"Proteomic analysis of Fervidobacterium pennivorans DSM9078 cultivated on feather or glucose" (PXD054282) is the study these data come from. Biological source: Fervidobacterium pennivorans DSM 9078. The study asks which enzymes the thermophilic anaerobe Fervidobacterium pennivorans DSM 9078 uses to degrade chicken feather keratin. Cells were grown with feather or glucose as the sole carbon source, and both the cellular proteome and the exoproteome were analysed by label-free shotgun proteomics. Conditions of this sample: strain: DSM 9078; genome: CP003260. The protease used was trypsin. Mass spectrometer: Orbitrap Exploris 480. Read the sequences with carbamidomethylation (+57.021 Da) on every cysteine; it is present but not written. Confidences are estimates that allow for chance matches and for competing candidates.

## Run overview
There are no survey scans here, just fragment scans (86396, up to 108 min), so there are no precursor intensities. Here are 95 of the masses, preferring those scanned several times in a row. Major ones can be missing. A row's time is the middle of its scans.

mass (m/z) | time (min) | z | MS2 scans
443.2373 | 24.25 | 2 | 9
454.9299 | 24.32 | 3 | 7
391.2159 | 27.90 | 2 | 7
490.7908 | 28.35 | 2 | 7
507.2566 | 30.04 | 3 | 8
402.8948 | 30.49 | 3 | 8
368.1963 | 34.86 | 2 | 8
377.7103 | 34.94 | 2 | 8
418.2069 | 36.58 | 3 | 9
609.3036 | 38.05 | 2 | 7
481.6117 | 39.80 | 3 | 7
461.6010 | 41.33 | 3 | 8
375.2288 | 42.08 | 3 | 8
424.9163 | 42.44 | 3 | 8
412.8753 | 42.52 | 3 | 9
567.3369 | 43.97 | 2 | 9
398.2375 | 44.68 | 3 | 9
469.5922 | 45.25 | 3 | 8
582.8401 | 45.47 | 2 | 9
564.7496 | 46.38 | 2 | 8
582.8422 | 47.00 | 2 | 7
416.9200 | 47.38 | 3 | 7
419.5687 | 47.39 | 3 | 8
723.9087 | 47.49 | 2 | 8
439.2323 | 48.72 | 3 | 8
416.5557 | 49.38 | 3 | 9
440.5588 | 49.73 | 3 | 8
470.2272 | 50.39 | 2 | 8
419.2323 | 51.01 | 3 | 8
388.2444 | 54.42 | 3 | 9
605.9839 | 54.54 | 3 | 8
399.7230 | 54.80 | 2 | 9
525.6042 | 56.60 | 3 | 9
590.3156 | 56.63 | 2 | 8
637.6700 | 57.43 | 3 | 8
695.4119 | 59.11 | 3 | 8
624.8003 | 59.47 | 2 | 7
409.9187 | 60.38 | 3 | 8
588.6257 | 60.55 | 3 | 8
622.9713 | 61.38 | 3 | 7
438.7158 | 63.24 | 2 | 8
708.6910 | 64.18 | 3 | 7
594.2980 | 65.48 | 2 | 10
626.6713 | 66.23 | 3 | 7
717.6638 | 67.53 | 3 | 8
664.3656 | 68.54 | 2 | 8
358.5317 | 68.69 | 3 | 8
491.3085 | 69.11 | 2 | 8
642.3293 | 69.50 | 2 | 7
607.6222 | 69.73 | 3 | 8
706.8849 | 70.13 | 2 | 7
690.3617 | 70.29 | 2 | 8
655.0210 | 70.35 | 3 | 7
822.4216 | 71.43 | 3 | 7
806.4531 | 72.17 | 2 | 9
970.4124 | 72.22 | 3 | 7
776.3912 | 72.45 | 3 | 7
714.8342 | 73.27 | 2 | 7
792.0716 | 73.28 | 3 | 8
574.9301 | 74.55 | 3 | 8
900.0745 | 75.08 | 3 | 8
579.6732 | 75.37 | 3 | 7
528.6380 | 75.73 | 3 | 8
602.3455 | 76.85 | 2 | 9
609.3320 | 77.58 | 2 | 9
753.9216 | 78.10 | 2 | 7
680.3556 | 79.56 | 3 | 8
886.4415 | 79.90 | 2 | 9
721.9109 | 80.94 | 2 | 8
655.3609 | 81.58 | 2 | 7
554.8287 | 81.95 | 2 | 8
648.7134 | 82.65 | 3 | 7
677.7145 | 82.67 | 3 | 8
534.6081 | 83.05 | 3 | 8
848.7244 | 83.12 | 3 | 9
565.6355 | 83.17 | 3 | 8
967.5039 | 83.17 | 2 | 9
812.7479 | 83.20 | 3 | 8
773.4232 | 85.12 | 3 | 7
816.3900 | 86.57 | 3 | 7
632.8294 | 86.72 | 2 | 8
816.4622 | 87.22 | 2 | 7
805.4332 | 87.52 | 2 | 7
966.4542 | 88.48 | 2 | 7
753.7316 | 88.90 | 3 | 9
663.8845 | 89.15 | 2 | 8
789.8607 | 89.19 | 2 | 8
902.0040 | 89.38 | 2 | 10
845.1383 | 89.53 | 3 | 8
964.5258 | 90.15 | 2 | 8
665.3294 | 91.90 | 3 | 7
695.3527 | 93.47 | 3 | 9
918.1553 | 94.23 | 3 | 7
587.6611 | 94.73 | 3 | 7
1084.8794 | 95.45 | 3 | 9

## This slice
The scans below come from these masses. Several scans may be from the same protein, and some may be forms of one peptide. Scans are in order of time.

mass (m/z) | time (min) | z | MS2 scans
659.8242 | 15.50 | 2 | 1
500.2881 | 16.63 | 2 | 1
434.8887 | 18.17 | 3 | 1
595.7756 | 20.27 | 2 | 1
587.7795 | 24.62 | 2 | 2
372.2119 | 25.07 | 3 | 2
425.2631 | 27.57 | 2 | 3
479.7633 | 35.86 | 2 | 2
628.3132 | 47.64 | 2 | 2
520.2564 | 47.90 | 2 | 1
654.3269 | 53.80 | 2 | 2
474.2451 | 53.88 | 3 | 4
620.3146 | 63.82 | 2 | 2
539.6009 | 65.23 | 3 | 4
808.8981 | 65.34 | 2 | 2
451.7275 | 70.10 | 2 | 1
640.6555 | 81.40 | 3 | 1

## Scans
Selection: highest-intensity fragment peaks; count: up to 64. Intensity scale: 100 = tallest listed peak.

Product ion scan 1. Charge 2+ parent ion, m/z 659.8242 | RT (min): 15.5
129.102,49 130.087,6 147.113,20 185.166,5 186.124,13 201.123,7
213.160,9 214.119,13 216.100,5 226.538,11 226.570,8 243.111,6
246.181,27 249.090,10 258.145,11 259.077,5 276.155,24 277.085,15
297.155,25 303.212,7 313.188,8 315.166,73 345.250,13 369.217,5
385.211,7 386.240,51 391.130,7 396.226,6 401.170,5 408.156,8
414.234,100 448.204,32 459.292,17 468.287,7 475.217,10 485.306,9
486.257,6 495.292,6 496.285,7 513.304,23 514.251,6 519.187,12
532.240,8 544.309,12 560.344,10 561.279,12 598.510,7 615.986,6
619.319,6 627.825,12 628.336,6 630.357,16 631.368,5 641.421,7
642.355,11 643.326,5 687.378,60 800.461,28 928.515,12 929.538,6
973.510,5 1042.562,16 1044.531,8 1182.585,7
Leading candidate: M[+15.9949]ENQLGPTERK
Estimated confidence: confident, 99%
Close rivals: none
Protein: Manganese transport regulator (Ferpe_0372, H9UAG9)
Fragment matches:
147.113 y1
303.212 y2
630.357 y5
687.378 y6
800.461 y7
928.515 y8
1042.562 y9
277.085 b2
391.130 b3
519.187 b4
129.102 y1-18
130.087 y1-17
259.077 b2-18
249.090 a2
627.825 p-64^2+
396.226 internal-QLGP

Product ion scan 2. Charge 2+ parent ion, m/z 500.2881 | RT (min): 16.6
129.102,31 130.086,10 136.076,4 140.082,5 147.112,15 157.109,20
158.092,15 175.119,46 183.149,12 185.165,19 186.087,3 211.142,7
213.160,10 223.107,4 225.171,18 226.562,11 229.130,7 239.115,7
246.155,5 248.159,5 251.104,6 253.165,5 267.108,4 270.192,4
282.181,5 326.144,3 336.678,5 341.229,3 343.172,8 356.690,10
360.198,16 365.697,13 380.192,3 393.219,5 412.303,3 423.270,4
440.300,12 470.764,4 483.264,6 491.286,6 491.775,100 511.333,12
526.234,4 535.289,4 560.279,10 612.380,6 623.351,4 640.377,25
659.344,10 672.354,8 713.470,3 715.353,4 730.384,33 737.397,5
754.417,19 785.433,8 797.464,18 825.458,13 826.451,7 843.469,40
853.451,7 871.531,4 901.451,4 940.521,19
Leading candidate: RIAVAENAR
Estimated confidence: confident, 99%
Close rivals: none
Protein: Manganese transport regulator (Ferpe_0372, H9UAG9)
Fragment matches:
175.119 y1
246.155 y2
360.198 y3
560.279 y5
659.344 y6
730.384 y7
365.697 y7^2+
843.469 y8
270.192 b2
341.229 b3
440.300 b4
511.333 b5
640.377 b6
754.417 b7
825.458 b8
157.109 y1-18
158.092 y1-17
229.130 y2-17
343.172 y3-17
356.690 y7-18^2+
253.165 b2-17
423.270 b4-17
623.351 b6-17
737.397 b7-17
412.303 a4
612.380 a6
797.464 a8
491.286 p-18^2+
491.775 p-17^2+
186.087 internal-NA

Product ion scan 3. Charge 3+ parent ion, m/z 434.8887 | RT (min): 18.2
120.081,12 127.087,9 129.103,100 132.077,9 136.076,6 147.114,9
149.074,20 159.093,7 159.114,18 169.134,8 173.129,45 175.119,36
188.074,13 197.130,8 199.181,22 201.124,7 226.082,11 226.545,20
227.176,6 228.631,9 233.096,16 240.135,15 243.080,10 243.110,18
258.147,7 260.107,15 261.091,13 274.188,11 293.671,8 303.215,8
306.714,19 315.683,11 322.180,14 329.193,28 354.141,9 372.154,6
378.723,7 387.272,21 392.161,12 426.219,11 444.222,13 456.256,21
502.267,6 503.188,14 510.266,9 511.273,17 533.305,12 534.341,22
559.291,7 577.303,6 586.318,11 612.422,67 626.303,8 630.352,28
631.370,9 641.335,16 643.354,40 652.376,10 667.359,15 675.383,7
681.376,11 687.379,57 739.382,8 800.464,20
Compared with scan 1, this peptide measures about 15.99 Da lighter. Recurring here: that scan's y1, y2, y5, y6 and y7. Shifted by that mass: scan 1's b2 to 261.091, b4 to 503.188.
Leading candidate: MENQLGPTERK
Estimated confidence: confident, 99%
Close rivals: none
Protein: Manganese transport regulator (Ferpe_0372, H9UAG9)
Fragment matches:
147.114 y1
303.215 y2
533.305 y4
630.352 y5
315.683 y5^2+
687.379 y6
800.464 y7
586.318 y10^2+
261.091 b2
503.188 b4
129.103 y1-18
258.147 y4-18^2+
456.256 y8-17^2+
577.303 y10-18^2+
243.080 b2-18
233.096 a2
354.141 internal-ENQ-18
372.154 internal-ENQ

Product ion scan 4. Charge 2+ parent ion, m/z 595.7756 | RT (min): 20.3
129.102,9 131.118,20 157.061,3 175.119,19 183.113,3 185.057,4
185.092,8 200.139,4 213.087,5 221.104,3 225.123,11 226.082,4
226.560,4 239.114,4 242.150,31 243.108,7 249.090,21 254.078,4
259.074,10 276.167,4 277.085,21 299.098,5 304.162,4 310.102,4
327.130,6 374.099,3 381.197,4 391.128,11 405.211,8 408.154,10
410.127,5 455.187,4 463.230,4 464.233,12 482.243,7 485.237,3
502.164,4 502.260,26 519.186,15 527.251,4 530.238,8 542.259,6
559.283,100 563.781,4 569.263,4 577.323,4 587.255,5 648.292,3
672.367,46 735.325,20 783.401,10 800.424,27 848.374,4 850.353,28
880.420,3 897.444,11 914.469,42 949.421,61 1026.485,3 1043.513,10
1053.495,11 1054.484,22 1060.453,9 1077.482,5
Compared with scan 1, this peptide measures about 128.10 Da lighter. Recurring here: scan 1's b2, b3 and b4. Shifted by that mass: that scan's y2 to 175.119 (y1 here), y5 to 502.260 (y4 here), y6 to 559.283 (y5 here), y7 to 672.367 (y6 here), y8 to 800.424 (y7 here).
Leading candidate: M[+15.9949]ENQLGPTER
Estimated confidence: confident, 99%
Close rivals: none
Protein: Manganese transport regulator (Ferpe_0372, H9UAG9)
Fragment matches:
175.119 y1
304.162 y2
405.211 y3
502.260 y4
559.283 y5
672.367 y6
800.424 y7
914.469 y8
1043.513 y9
277.085 b2
391.128 b3
519.186 b4
485.237 y4-17
542.259 y5-17
783.401 y7-17
897.444 y8-17
1026.485 y9-17
213.087 b2-64
259.074 b2-18
327.130 b3-64
374.099 b3-17
455.187 b4-64
502.164 b4-17
249.090 a2
563.781 p-64^2+
242.150 internal-QL
243.108 internal-NQ

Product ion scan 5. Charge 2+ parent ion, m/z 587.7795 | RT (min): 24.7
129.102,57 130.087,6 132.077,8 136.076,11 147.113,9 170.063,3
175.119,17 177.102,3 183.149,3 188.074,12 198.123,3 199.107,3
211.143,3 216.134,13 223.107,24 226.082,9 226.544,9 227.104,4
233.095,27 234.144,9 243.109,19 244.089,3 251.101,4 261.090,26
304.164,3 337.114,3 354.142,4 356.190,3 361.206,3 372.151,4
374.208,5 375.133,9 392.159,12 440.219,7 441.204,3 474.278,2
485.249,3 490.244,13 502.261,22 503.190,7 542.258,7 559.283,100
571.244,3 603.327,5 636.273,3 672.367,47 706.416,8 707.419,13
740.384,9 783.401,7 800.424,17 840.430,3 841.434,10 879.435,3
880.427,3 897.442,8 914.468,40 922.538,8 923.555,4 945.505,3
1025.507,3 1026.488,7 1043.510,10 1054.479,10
Against scan 4, the neutral mass is about 15.99 Da lighter. The peaks in common include that scan's y1, y2, y4, y5, y6, y7, y8 and y9. Moved by the same mass: scan 4's b2 to 261.090, b3 to 375.133, b4 to 503.190.
Leading candidate: MENQLGPTER
Estimated confidence: confident, 99%
Close rivals: none
Protein: Manganese transport regulator (Ferpe_0372, H9UAG9)
Fragment matches:
175.119 y1
304.164 y2
502.261 y4
559.283 y5
672.367 y6
800.424 y7
914.468 y8
1043.510 y9
261.090 b2
375.133 b3
503.190 b4
542.258 y5-17
783.401 y7-17
897.442 y8-17
1025.507 y9-18
1026.488 y9-17
233.095 a2
199.107 internal-PT
243.109 internal-NQ
354.142 internal-ENQ-18
356.190 internal-NQL
372.151 internal-ENQ

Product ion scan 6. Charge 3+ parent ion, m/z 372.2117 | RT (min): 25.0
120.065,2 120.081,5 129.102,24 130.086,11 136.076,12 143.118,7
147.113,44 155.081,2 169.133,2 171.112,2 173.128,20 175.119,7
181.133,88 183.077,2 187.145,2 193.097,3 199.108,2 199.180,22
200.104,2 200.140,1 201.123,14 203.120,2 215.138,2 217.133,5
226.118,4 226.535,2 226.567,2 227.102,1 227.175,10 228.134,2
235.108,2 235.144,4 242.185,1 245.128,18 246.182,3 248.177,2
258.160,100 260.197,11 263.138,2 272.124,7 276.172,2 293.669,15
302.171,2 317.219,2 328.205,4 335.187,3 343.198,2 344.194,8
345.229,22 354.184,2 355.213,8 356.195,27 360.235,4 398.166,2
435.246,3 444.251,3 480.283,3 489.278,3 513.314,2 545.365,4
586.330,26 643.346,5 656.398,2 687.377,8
Leading candidate: GGISLTPEGKR
Estimated confidence: probable, 90%
Close rivals: none
Protein: Manganese transport regulator (Ferpe_0372, H9UAG9)
Fragment matches:
175.119 y1
360.235 y3
489.278 y4
586.330 y5
293.669 y5^2+
687.377 y6
344.194 y6^2+
444.251 y8^2+
228.134 b3
335.187 y6-18^2+
435.246 y8-18^2+
200.140 a3

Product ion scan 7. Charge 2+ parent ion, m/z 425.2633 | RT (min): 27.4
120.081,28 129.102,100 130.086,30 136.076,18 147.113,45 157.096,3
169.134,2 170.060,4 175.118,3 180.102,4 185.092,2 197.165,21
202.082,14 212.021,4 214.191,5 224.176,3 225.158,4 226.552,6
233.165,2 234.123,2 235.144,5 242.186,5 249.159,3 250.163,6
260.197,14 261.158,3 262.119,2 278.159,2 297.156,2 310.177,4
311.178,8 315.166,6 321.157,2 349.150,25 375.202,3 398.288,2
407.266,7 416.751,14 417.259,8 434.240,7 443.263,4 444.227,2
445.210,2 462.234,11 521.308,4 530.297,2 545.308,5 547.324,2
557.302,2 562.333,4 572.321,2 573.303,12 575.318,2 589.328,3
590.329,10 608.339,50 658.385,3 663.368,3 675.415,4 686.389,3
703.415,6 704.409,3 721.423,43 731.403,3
Leading candidate: KISNFLK
Estimated confidence: confident, 99%
Close rivals: none
Protein: Manganese transport regulator (Ferpe_0372, H9UAG9)
Fragment matches:
147.113 y1
260.197 y2
407.266 y3
521.308 y4
261.158 y4^2+
608.339 y5
721.423 y6
242.186 b2
443.263 b4
590.329 b5
703.415 b6
129.102 y1-18
130.086 y1-17
224.176 b2-18
225.158 b2-17
572.321 b5-18
573.303 b5-17
686.389 b6-17
214.191 a2
562.333 a5
675.415 a6
416.751 p-17^2+
202.082 internal-SN
234.123 internal-NF-28
262.119 internal-NF
297.156 internal-ISN-18
315.166 internal-ISN
349.150 internal-SNF
375.202 internal-NFL
462.234 internal-ISNF
120.081 imm(F)

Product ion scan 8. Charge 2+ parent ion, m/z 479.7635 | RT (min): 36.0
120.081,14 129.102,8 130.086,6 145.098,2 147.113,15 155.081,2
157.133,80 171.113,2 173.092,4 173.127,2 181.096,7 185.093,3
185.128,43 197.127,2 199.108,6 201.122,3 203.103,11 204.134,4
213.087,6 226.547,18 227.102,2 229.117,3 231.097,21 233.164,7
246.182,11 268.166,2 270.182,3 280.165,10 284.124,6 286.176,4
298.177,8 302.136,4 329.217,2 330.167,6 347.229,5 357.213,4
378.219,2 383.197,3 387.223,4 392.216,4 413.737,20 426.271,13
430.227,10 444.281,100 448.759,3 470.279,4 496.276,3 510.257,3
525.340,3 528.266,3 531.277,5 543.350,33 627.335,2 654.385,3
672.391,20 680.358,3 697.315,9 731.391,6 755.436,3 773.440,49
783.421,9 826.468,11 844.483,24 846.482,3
Against scan 6, this peptide measures about 156.10 Da lighter. Moved by the same mass: that scan's y3 to 204.134 (y2 here), y5 to 430.227 (y4 here), y6 to 531.277 (y5 here).
Leading candidate: GGISLTPEGK
Estimated confidence: probable, 90%
Close rivals: none
Protein: Manganese transport regulator (Ferpe_0372, H9UAG9)
Fragment matches:
147.113 y1
204.134 y2
430.227 y4
531.277 y5
731.391 y7
844.483 y8
129.102 y1-18
130.086 y1-17
627.335 y6-17
826.468 y8-18
413.737 y8-18^2+
Probably co-isolated: LATEVPTVK, 2+, precursor 479.28. Ions: b2 185.128, y2 246.182, b3 286.176, y3 347.229, y4 444.281, y5 543.350, y6 672.391, y7 773.440

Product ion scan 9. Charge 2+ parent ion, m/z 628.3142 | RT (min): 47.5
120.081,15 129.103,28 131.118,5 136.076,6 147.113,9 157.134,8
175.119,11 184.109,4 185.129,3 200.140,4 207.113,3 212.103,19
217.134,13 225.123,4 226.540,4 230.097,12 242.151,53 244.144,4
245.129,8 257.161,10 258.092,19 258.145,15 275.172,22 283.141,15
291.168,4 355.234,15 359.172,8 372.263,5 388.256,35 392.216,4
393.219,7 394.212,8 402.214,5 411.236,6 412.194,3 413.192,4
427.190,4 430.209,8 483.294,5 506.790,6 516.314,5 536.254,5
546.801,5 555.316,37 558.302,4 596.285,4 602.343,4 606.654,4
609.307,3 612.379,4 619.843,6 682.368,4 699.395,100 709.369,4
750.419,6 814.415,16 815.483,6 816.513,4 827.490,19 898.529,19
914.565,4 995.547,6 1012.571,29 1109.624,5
Leading candidate: unidentified

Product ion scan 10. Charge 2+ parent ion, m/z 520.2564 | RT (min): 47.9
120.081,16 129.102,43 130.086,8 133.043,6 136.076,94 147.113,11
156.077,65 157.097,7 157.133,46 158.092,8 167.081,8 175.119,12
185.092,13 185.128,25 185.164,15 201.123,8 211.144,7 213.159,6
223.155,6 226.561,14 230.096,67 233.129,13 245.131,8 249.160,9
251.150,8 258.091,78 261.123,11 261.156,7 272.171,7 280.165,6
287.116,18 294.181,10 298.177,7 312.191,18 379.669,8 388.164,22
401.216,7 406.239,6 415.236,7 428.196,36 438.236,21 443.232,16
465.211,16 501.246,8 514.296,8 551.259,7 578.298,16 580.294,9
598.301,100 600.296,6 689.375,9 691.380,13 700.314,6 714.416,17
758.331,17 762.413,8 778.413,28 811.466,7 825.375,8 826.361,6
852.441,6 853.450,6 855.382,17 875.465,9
Leading candidate: LAPCPLTMH
Estimated confidence: confident, 99%
Close rivals: none
Protein: Manganese transport regulator (Ferpe_0372, H9UAG9)
Fragment matches:
156.077 y1
287.116 y2
388.164 y3
501.246 y4
598.301 y5
758.331 y6
379.669 y6^2+
855.382 y7
428.196 y7^2+
185.128 b2
580.294 y5-18
157.133 a2
294.181 internal-PLT-18
312.191 internal-PLT
443.232 internal-PLTM
700.314 internal-PCPLTM
133.043 imm(C(cam))

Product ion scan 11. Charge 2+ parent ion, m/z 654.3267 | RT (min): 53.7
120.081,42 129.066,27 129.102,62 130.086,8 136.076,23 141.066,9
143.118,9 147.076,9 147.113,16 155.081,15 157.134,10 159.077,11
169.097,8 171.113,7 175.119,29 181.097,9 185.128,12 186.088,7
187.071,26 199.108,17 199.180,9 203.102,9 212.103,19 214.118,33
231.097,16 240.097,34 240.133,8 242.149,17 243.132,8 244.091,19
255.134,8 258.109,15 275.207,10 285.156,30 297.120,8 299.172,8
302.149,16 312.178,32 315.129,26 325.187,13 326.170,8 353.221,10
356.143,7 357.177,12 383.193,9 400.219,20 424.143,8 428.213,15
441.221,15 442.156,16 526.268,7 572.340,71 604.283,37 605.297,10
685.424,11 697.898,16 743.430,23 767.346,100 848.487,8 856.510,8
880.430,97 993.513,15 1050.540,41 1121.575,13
Leading candidate: ADAGLLYYEHR
Estimated confidence: probable, 90%
Close rivals: none
Protein: Manganese transport regulator (Ferpe_0372, H9UAG9)
Fragment matches:
175.119 y1
312.178 y2
441.221 y3
604.283 y4
767.346 y5
880.430 y6
993.513 y7
1050.540 y8
1121.575 y9
187.071 b2
258.109 b3
315.129 b4
428.213 b5
240.097 b3-18
297.120 b4-18
159.077 a2
400.219 a5
129.066 internal-AG
143.118 internal-GL-28
171.113 internal-GL
242.149 internal-AGL
244.091 internal-DAG
357.177 internal-DAGL
136.076 imm(Y)

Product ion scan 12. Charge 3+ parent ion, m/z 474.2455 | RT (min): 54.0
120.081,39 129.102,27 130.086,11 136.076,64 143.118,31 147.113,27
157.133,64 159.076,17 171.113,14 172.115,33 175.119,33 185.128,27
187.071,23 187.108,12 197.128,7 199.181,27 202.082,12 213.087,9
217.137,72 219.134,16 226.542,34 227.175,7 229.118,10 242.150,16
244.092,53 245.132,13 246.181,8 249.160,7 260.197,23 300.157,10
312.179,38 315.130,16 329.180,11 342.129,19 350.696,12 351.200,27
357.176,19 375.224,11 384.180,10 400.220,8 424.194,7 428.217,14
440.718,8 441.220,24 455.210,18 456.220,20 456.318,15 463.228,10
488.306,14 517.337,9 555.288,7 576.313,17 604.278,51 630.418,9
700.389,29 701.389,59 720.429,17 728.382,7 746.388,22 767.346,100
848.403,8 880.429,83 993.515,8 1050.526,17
Against scan 11, the neutral mass is about 113.08 Da heavier. Shared peaks include that scan's y1, y2, y3, y4, y5, y6, y7 and y8.
Leading candidate: LADAGLLYYEHR
Estimated confidence: confident, 99%
Close rivals: none
Protein: Manganese transport regulator (Ferpe_0372, H9UAG9)
Fragment matches:
175.119 y1
312.179 y2
441.220 y3
604.278 y4
767.346 y5
384.180 y5^2+
880.429 y6
440.718 y6^2+
993.515 y7
1050.526 y8
185.128 b2
300.157 b3
428.217 b5
424.194 y3-17
157.133 a2
400.220 a5
242.150 internal-AGL
244.092 internal-DAG
315.130 internal-ADAG
357.176 internal-DAGL
136.076 imm(Y)
Probably co-isolated: NKGYIVEEIDLK, 3+, precursor 474.26. Ions: y1 147.113, y2 260.197, y3 375.224, b4 463.228, y4 488.306, b5 576.313, y6 746.388

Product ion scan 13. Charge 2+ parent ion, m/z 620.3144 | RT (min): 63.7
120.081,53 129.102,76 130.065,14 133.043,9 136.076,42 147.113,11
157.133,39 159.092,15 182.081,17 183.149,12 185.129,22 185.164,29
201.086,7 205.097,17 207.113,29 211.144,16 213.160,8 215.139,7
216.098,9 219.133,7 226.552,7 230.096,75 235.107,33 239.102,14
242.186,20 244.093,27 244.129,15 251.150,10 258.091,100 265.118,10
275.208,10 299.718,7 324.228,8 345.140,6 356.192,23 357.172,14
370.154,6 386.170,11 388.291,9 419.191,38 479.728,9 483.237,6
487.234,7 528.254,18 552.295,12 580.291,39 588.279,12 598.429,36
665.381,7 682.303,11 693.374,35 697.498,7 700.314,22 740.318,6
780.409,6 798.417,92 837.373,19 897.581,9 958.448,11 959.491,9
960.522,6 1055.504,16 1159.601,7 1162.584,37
Compared with scan 10, the neutral mass is about 200.12 Da heavier. Recurring here: scan 10's b2. Moved by the same mass: scan 10's y1 to 356.192 (y3 here), y2 to 487.234 (y4 here), y3 to 588.279 (y5 here), y5 to 798.417 (y7 here), y6 to 958.448 (y8 here).
Leading candidate: LAPCPLTMHIS
Estimated confidence: confident, 99%
Close rivals: none
Protein: Manganese transport regulator (Ferpe_0372, H9UAG9)
Fragment matches:
219.133 y2
356.192 y3
487.234 y4
588.279 y5
798.417 y7
958.448 y8
479.728 y8^2+
1055.504 y9
528.254 y9^2+
185.129 b2
780.409 y7-18
157.133 a2
133.043 imm(C(cam))

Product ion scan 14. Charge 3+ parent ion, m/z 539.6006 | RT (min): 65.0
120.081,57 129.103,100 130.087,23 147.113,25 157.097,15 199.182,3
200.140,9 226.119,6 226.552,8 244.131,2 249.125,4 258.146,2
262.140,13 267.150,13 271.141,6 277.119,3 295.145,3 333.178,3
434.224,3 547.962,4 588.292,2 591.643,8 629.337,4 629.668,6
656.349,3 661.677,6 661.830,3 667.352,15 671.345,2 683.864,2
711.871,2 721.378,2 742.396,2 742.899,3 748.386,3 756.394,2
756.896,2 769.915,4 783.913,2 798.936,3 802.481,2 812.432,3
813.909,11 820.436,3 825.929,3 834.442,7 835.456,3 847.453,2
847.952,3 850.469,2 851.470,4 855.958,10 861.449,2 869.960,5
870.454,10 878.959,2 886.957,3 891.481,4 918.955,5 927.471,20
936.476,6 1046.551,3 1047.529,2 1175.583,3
Leading candidate: FFFEDEGKEIVEK
Estimated confidence: probable, 90%
Close rivals: none
Protein: Manganese transport regulator (Ferpe_0372, H9UAG9)
Fragment matches:
147.113 y1
1175.583 y10
588.292 y10^2+
661.830 y11^2+
295.145 b2
129.103 y1-18
130.087 y1-17
258.146 y2-18
267.150 a2
120.081 imm(F)

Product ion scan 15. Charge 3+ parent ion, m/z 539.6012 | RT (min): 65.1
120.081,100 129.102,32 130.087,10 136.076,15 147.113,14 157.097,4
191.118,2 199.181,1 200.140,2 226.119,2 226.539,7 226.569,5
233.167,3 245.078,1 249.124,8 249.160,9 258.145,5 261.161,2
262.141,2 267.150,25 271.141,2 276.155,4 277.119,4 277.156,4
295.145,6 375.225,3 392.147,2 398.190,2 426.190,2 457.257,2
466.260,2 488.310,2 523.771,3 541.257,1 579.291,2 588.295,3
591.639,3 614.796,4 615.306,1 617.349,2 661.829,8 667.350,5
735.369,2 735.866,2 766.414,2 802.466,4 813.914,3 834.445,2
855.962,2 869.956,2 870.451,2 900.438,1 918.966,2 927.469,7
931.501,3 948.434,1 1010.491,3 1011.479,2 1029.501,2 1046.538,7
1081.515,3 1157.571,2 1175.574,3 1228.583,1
Same precursor as scan 14 and at about the same time. Shared peaks include scan 14's b2, y1, y10, y10^2+ and y11^2+.
Leading candidate: FFFEDEGKEIVEK
Estimated confidence: confident, 99%
Close rivals: none
Protein: Manganese transport regulator (Ferpe_0372, H9UAG9)
Fragment matches:
147.113 y1
276.155 y2
375.225 y3
488.310 y4
617.349 y5
802.466 y7
931.501 y8
466.260 y8^2+
1046.538 y9
523.771 y9^2+
1175.574 y10
588.295 y10^2+
661.829 y11^2+
735.369 y12^2+
295.145 b2
129.102 y1-18
130.087 y1-17
258.145 y2-18
457.257 y8-18^2+
1029.501 y9-17
1157.571 y10-18
579.291 y10-18^2+
267.150 a2
245.078 internal-ED
249.124 internal-FE-28
277.119 internal-FE
392.147 internal-FED
120.081 imm(F)
735.866 y12^2+ isotope

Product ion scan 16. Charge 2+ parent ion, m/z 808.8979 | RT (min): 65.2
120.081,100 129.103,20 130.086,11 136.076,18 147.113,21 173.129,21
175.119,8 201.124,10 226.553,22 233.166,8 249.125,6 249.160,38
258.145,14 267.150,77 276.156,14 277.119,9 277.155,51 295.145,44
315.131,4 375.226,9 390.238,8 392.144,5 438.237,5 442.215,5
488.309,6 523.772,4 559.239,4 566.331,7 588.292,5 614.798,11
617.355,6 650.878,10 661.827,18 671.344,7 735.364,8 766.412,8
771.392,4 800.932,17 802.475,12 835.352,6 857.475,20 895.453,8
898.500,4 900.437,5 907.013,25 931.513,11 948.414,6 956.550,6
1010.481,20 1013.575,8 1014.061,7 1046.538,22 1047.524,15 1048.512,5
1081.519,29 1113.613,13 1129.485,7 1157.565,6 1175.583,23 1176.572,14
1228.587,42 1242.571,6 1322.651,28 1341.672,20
The same neutral mass as scan 15, in a different charge state and at about the same time. Recurring here: scan 15's y7, y8, y9, y9^2+, y10, y10^2+, y11^2+ and y12^2+.
Leading candidate: FFFEDEGKEIVEK
Estimated confidence: confident, 99%
Close rivals: none
Protein: Manganese transport regulator (Ferpe_0372, H9UAG9)
Fragment matches:
147.113 y1
276.156 y2
375.226 y3
488.309 y4
617.355 y5
802.475 y7
931.513 y8
1046.538 y9
523.772 y9^2+
1175.583 y10
588.292 y10^2+
1322.651 y11
661.827 y11^2+
735.364 y12^2+
295.145 b2
442.215 b3
1129.485 b9
1242.571 b10
129.103 y1-18
130.086 y1-17
258.145 y2-18
1157.565 y10-18
267.150 a2
249.125 internal-FE-28
277.119 internal-FE
392.144 internal-FED
120.081 imm(F)

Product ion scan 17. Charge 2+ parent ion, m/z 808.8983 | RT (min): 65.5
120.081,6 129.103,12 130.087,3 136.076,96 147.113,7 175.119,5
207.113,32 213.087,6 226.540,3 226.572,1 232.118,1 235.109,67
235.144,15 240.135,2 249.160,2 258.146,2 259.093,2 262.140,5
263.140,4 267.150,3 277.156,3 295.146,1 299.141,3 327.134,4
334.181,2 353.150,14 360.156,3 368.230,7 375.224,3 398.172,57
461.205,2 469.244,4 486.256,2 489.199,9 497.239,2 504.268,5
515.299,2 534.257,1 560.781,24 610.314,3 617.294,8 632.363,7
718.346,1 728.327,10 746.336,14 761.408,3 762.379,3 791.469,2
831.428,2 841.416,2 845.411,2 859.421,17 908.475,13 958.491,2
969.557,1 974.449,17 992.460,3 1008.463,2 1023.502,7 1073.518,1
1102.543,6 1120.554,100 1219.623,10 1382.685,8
Same neutral mass as scan 15, in a different charge state and at about the same time. Recurring here: scan 15's b2, y1 and y3.
Leading candidate: FFFEDEGKEIVEK
Estimated confidence: likely, 80%
Close rivals: FFFEDEGKIEVEK - unlikely, 5%
These differ by one swap of neighbours.
Protein: Manganese transport regulator (Ferpe_0372, H9UAG9), if the peptide is right
Fragment matches (top candidate):
147.113 y1
375.224 y3
295.146 b2
129.103 y1-18
130.087 y1-17
258.146 y2-18
267.150 a2
120.081 imm(F)

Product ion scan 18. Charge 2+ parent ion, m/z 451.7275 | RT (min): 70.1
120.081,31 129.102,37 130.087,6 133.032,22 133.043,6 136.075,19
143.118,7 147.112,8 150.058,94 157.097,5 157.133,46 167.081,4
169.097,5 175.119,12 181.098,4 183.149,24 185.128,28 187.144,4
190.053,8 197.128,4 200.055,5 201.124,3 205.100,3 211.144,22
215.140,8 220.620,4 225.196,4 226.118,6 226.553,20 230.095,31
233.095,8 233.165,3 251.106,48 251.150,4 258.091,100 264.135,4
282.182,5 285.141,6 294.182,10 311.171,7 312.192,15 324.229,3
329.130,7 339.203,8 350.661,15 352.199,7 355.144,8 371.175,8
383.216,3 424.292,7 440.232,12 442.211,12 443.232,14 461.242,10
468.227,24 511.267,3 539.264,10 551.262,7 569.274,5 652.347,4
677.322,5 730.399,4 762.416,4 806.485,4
Against scan 10, the neutral mass is about 137.06 Da lighter. Shared peaks include scan 10's b2. Shifted by that mass: that scan's y2 to 150.058 (y1 here), y3 to 251.106 (y2 here), y5 to 461.242 (y4 here).
Leading candidate: LAPCPLTM
Estimated confidence: confident, 99%
Close rivals: none
Protein: Manganese transport regulator (Ferpe_0372, H9UAG9)
Fragment matches:
150.058 y1
251.106 y2
461.242 y4
185.128 b2
282.182 b3
442.211 b4
539.264 b5
652.347 b6
233.095 y2-18
443.232 y4-18
157.133 a2
511.267 a5
294.182 internal-PLT-18
312.192 internal-PLT
329.130 internal-APC
355.144 internal-PCP
371.175 internal-CPL
468.227 internal-PCPL
569.274 internal-PCPLT
133.043 imm(C(cam))

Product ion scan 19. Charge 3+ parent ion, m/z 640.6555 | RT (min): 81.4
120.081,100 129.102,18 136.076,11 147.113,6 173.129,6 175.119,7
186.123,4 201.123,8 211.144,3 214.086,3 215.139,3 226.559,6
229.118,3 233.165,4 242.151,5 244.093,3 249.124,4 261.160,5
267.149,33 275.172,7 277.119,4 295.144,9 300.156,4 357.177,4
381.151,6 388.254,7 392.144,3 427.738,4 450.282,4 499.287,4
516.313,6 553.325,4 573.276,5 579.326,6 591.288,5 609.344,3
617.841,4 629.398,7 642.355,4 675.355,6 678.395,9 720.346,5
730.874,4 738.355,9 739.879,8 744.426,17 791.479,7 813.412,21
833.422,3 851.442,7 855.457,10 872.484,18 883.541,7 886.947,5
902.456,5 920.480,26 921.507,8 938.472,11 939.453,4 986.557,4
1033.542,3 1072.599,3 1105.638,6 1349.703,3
Compared with scan 15, this peptide measures about 303.16 Da heavier. The peaks in common include scan 15's b2. Shifted by that mass: scan 15's y1 to 450.282 (y3 here), y2 to 579.326 (y4 here), y3 to 678.395 (y5 here), y4 to 791.479 (y6 here), y7 to 1105.638 (y9 here).
Leading candidate: FFFEDEGKEIVEKFR
Estimated confidence: confident, 99%
Close rivals: none
Protein: Manganese transport regulator (Ferpe_0372, H9UAG9)
Fragment matches:
175.119 y1
450.282 y3
579.326 y4
678.395 y5
791.479 y6
1105.638 y9
553.325 y9^2+
617.841 y10^2+
1349.703 y11
675.355 y11^2+
739.879 y12^2+
813.412 y13^2+
886.947 y14^2+
295.144 b2
730.874 y12-18^2+
267.149 a2
186.123 internal-GK
201.123 internal-VE-28
229.118 internal-VE
249.124 internal-FE-28
277.119 internal-FE
392.144 internal-FED
120.081 imm(F)

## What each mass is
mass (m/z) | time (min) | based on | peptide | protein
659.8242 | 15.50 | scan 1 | M[+15.9949]ENQLGPTERK | Manganese transport regulator (H9UAG9)
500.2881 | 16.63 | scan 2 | RIAVAENAR | Manganese transport regulator (H9UAG9)
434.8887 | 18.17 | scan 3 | MENQLGPTERK | Manganese transport regulator (H9UAG9)
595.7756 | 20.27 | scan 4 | M[+15.9949]ENQLGPTER | Manganese transport regulator (H9UAG9)
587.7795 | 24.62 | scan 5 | MENQLGPTER | Manganese transport regulator (H9UAG9)
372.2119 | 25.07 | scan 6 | GGISLTPEGKR | Manganese transport regulator (H9UAG9)
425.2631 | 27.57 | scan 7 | KISNFLK | Manganese transport regulator (H9UAG9)
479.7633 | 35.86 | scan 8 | GGISLTPEGK | Manganese transport regulator (H9UAG9)
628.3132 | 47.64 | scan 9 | unassigned | -
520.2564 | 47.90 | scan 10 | LAPCPLTMH | Manganese transport regulator (H9UAG9)
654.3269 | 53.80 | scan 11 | ADAGLLYYEHR | Manganese transport regulator (H9UAG9)
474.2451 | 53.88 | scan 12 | LADAGLLYYEHR | Manganese transport regulator (H9UAG9)
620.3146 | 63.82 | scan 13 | LAPCPLTMHIS | Manganese transport regulator (H9UAG9)
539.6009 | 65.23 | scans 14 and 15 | FFFEDEGKEIVEK | Manganese transport regulator (H9UAG9)
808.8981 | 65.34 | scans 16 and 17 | FFFEDEGKEIVEK | Manganese transport regulator (H9UAG9)
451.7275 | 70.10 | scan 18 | LAPCPLTM | Manganese transport regulator (H9UAG9)
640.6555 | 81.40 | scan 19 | FFFEDEGKEIVEKFR | Manganese transport regulator (H9UAG9)

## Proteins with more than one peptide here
- Scans 1, 2, 3, 4, 5, 6, 7, 8, 10, 11, 12, 13, 14, 15, 16, 18 and 19: 13 peptides of Manganese transport regulator (Ferpe_0372, H9UAG9). These scans cover residues 1-11, 30-36, 49-79, 123-137 and 147-157 of its 172 residues. Scan 17 may belong here too.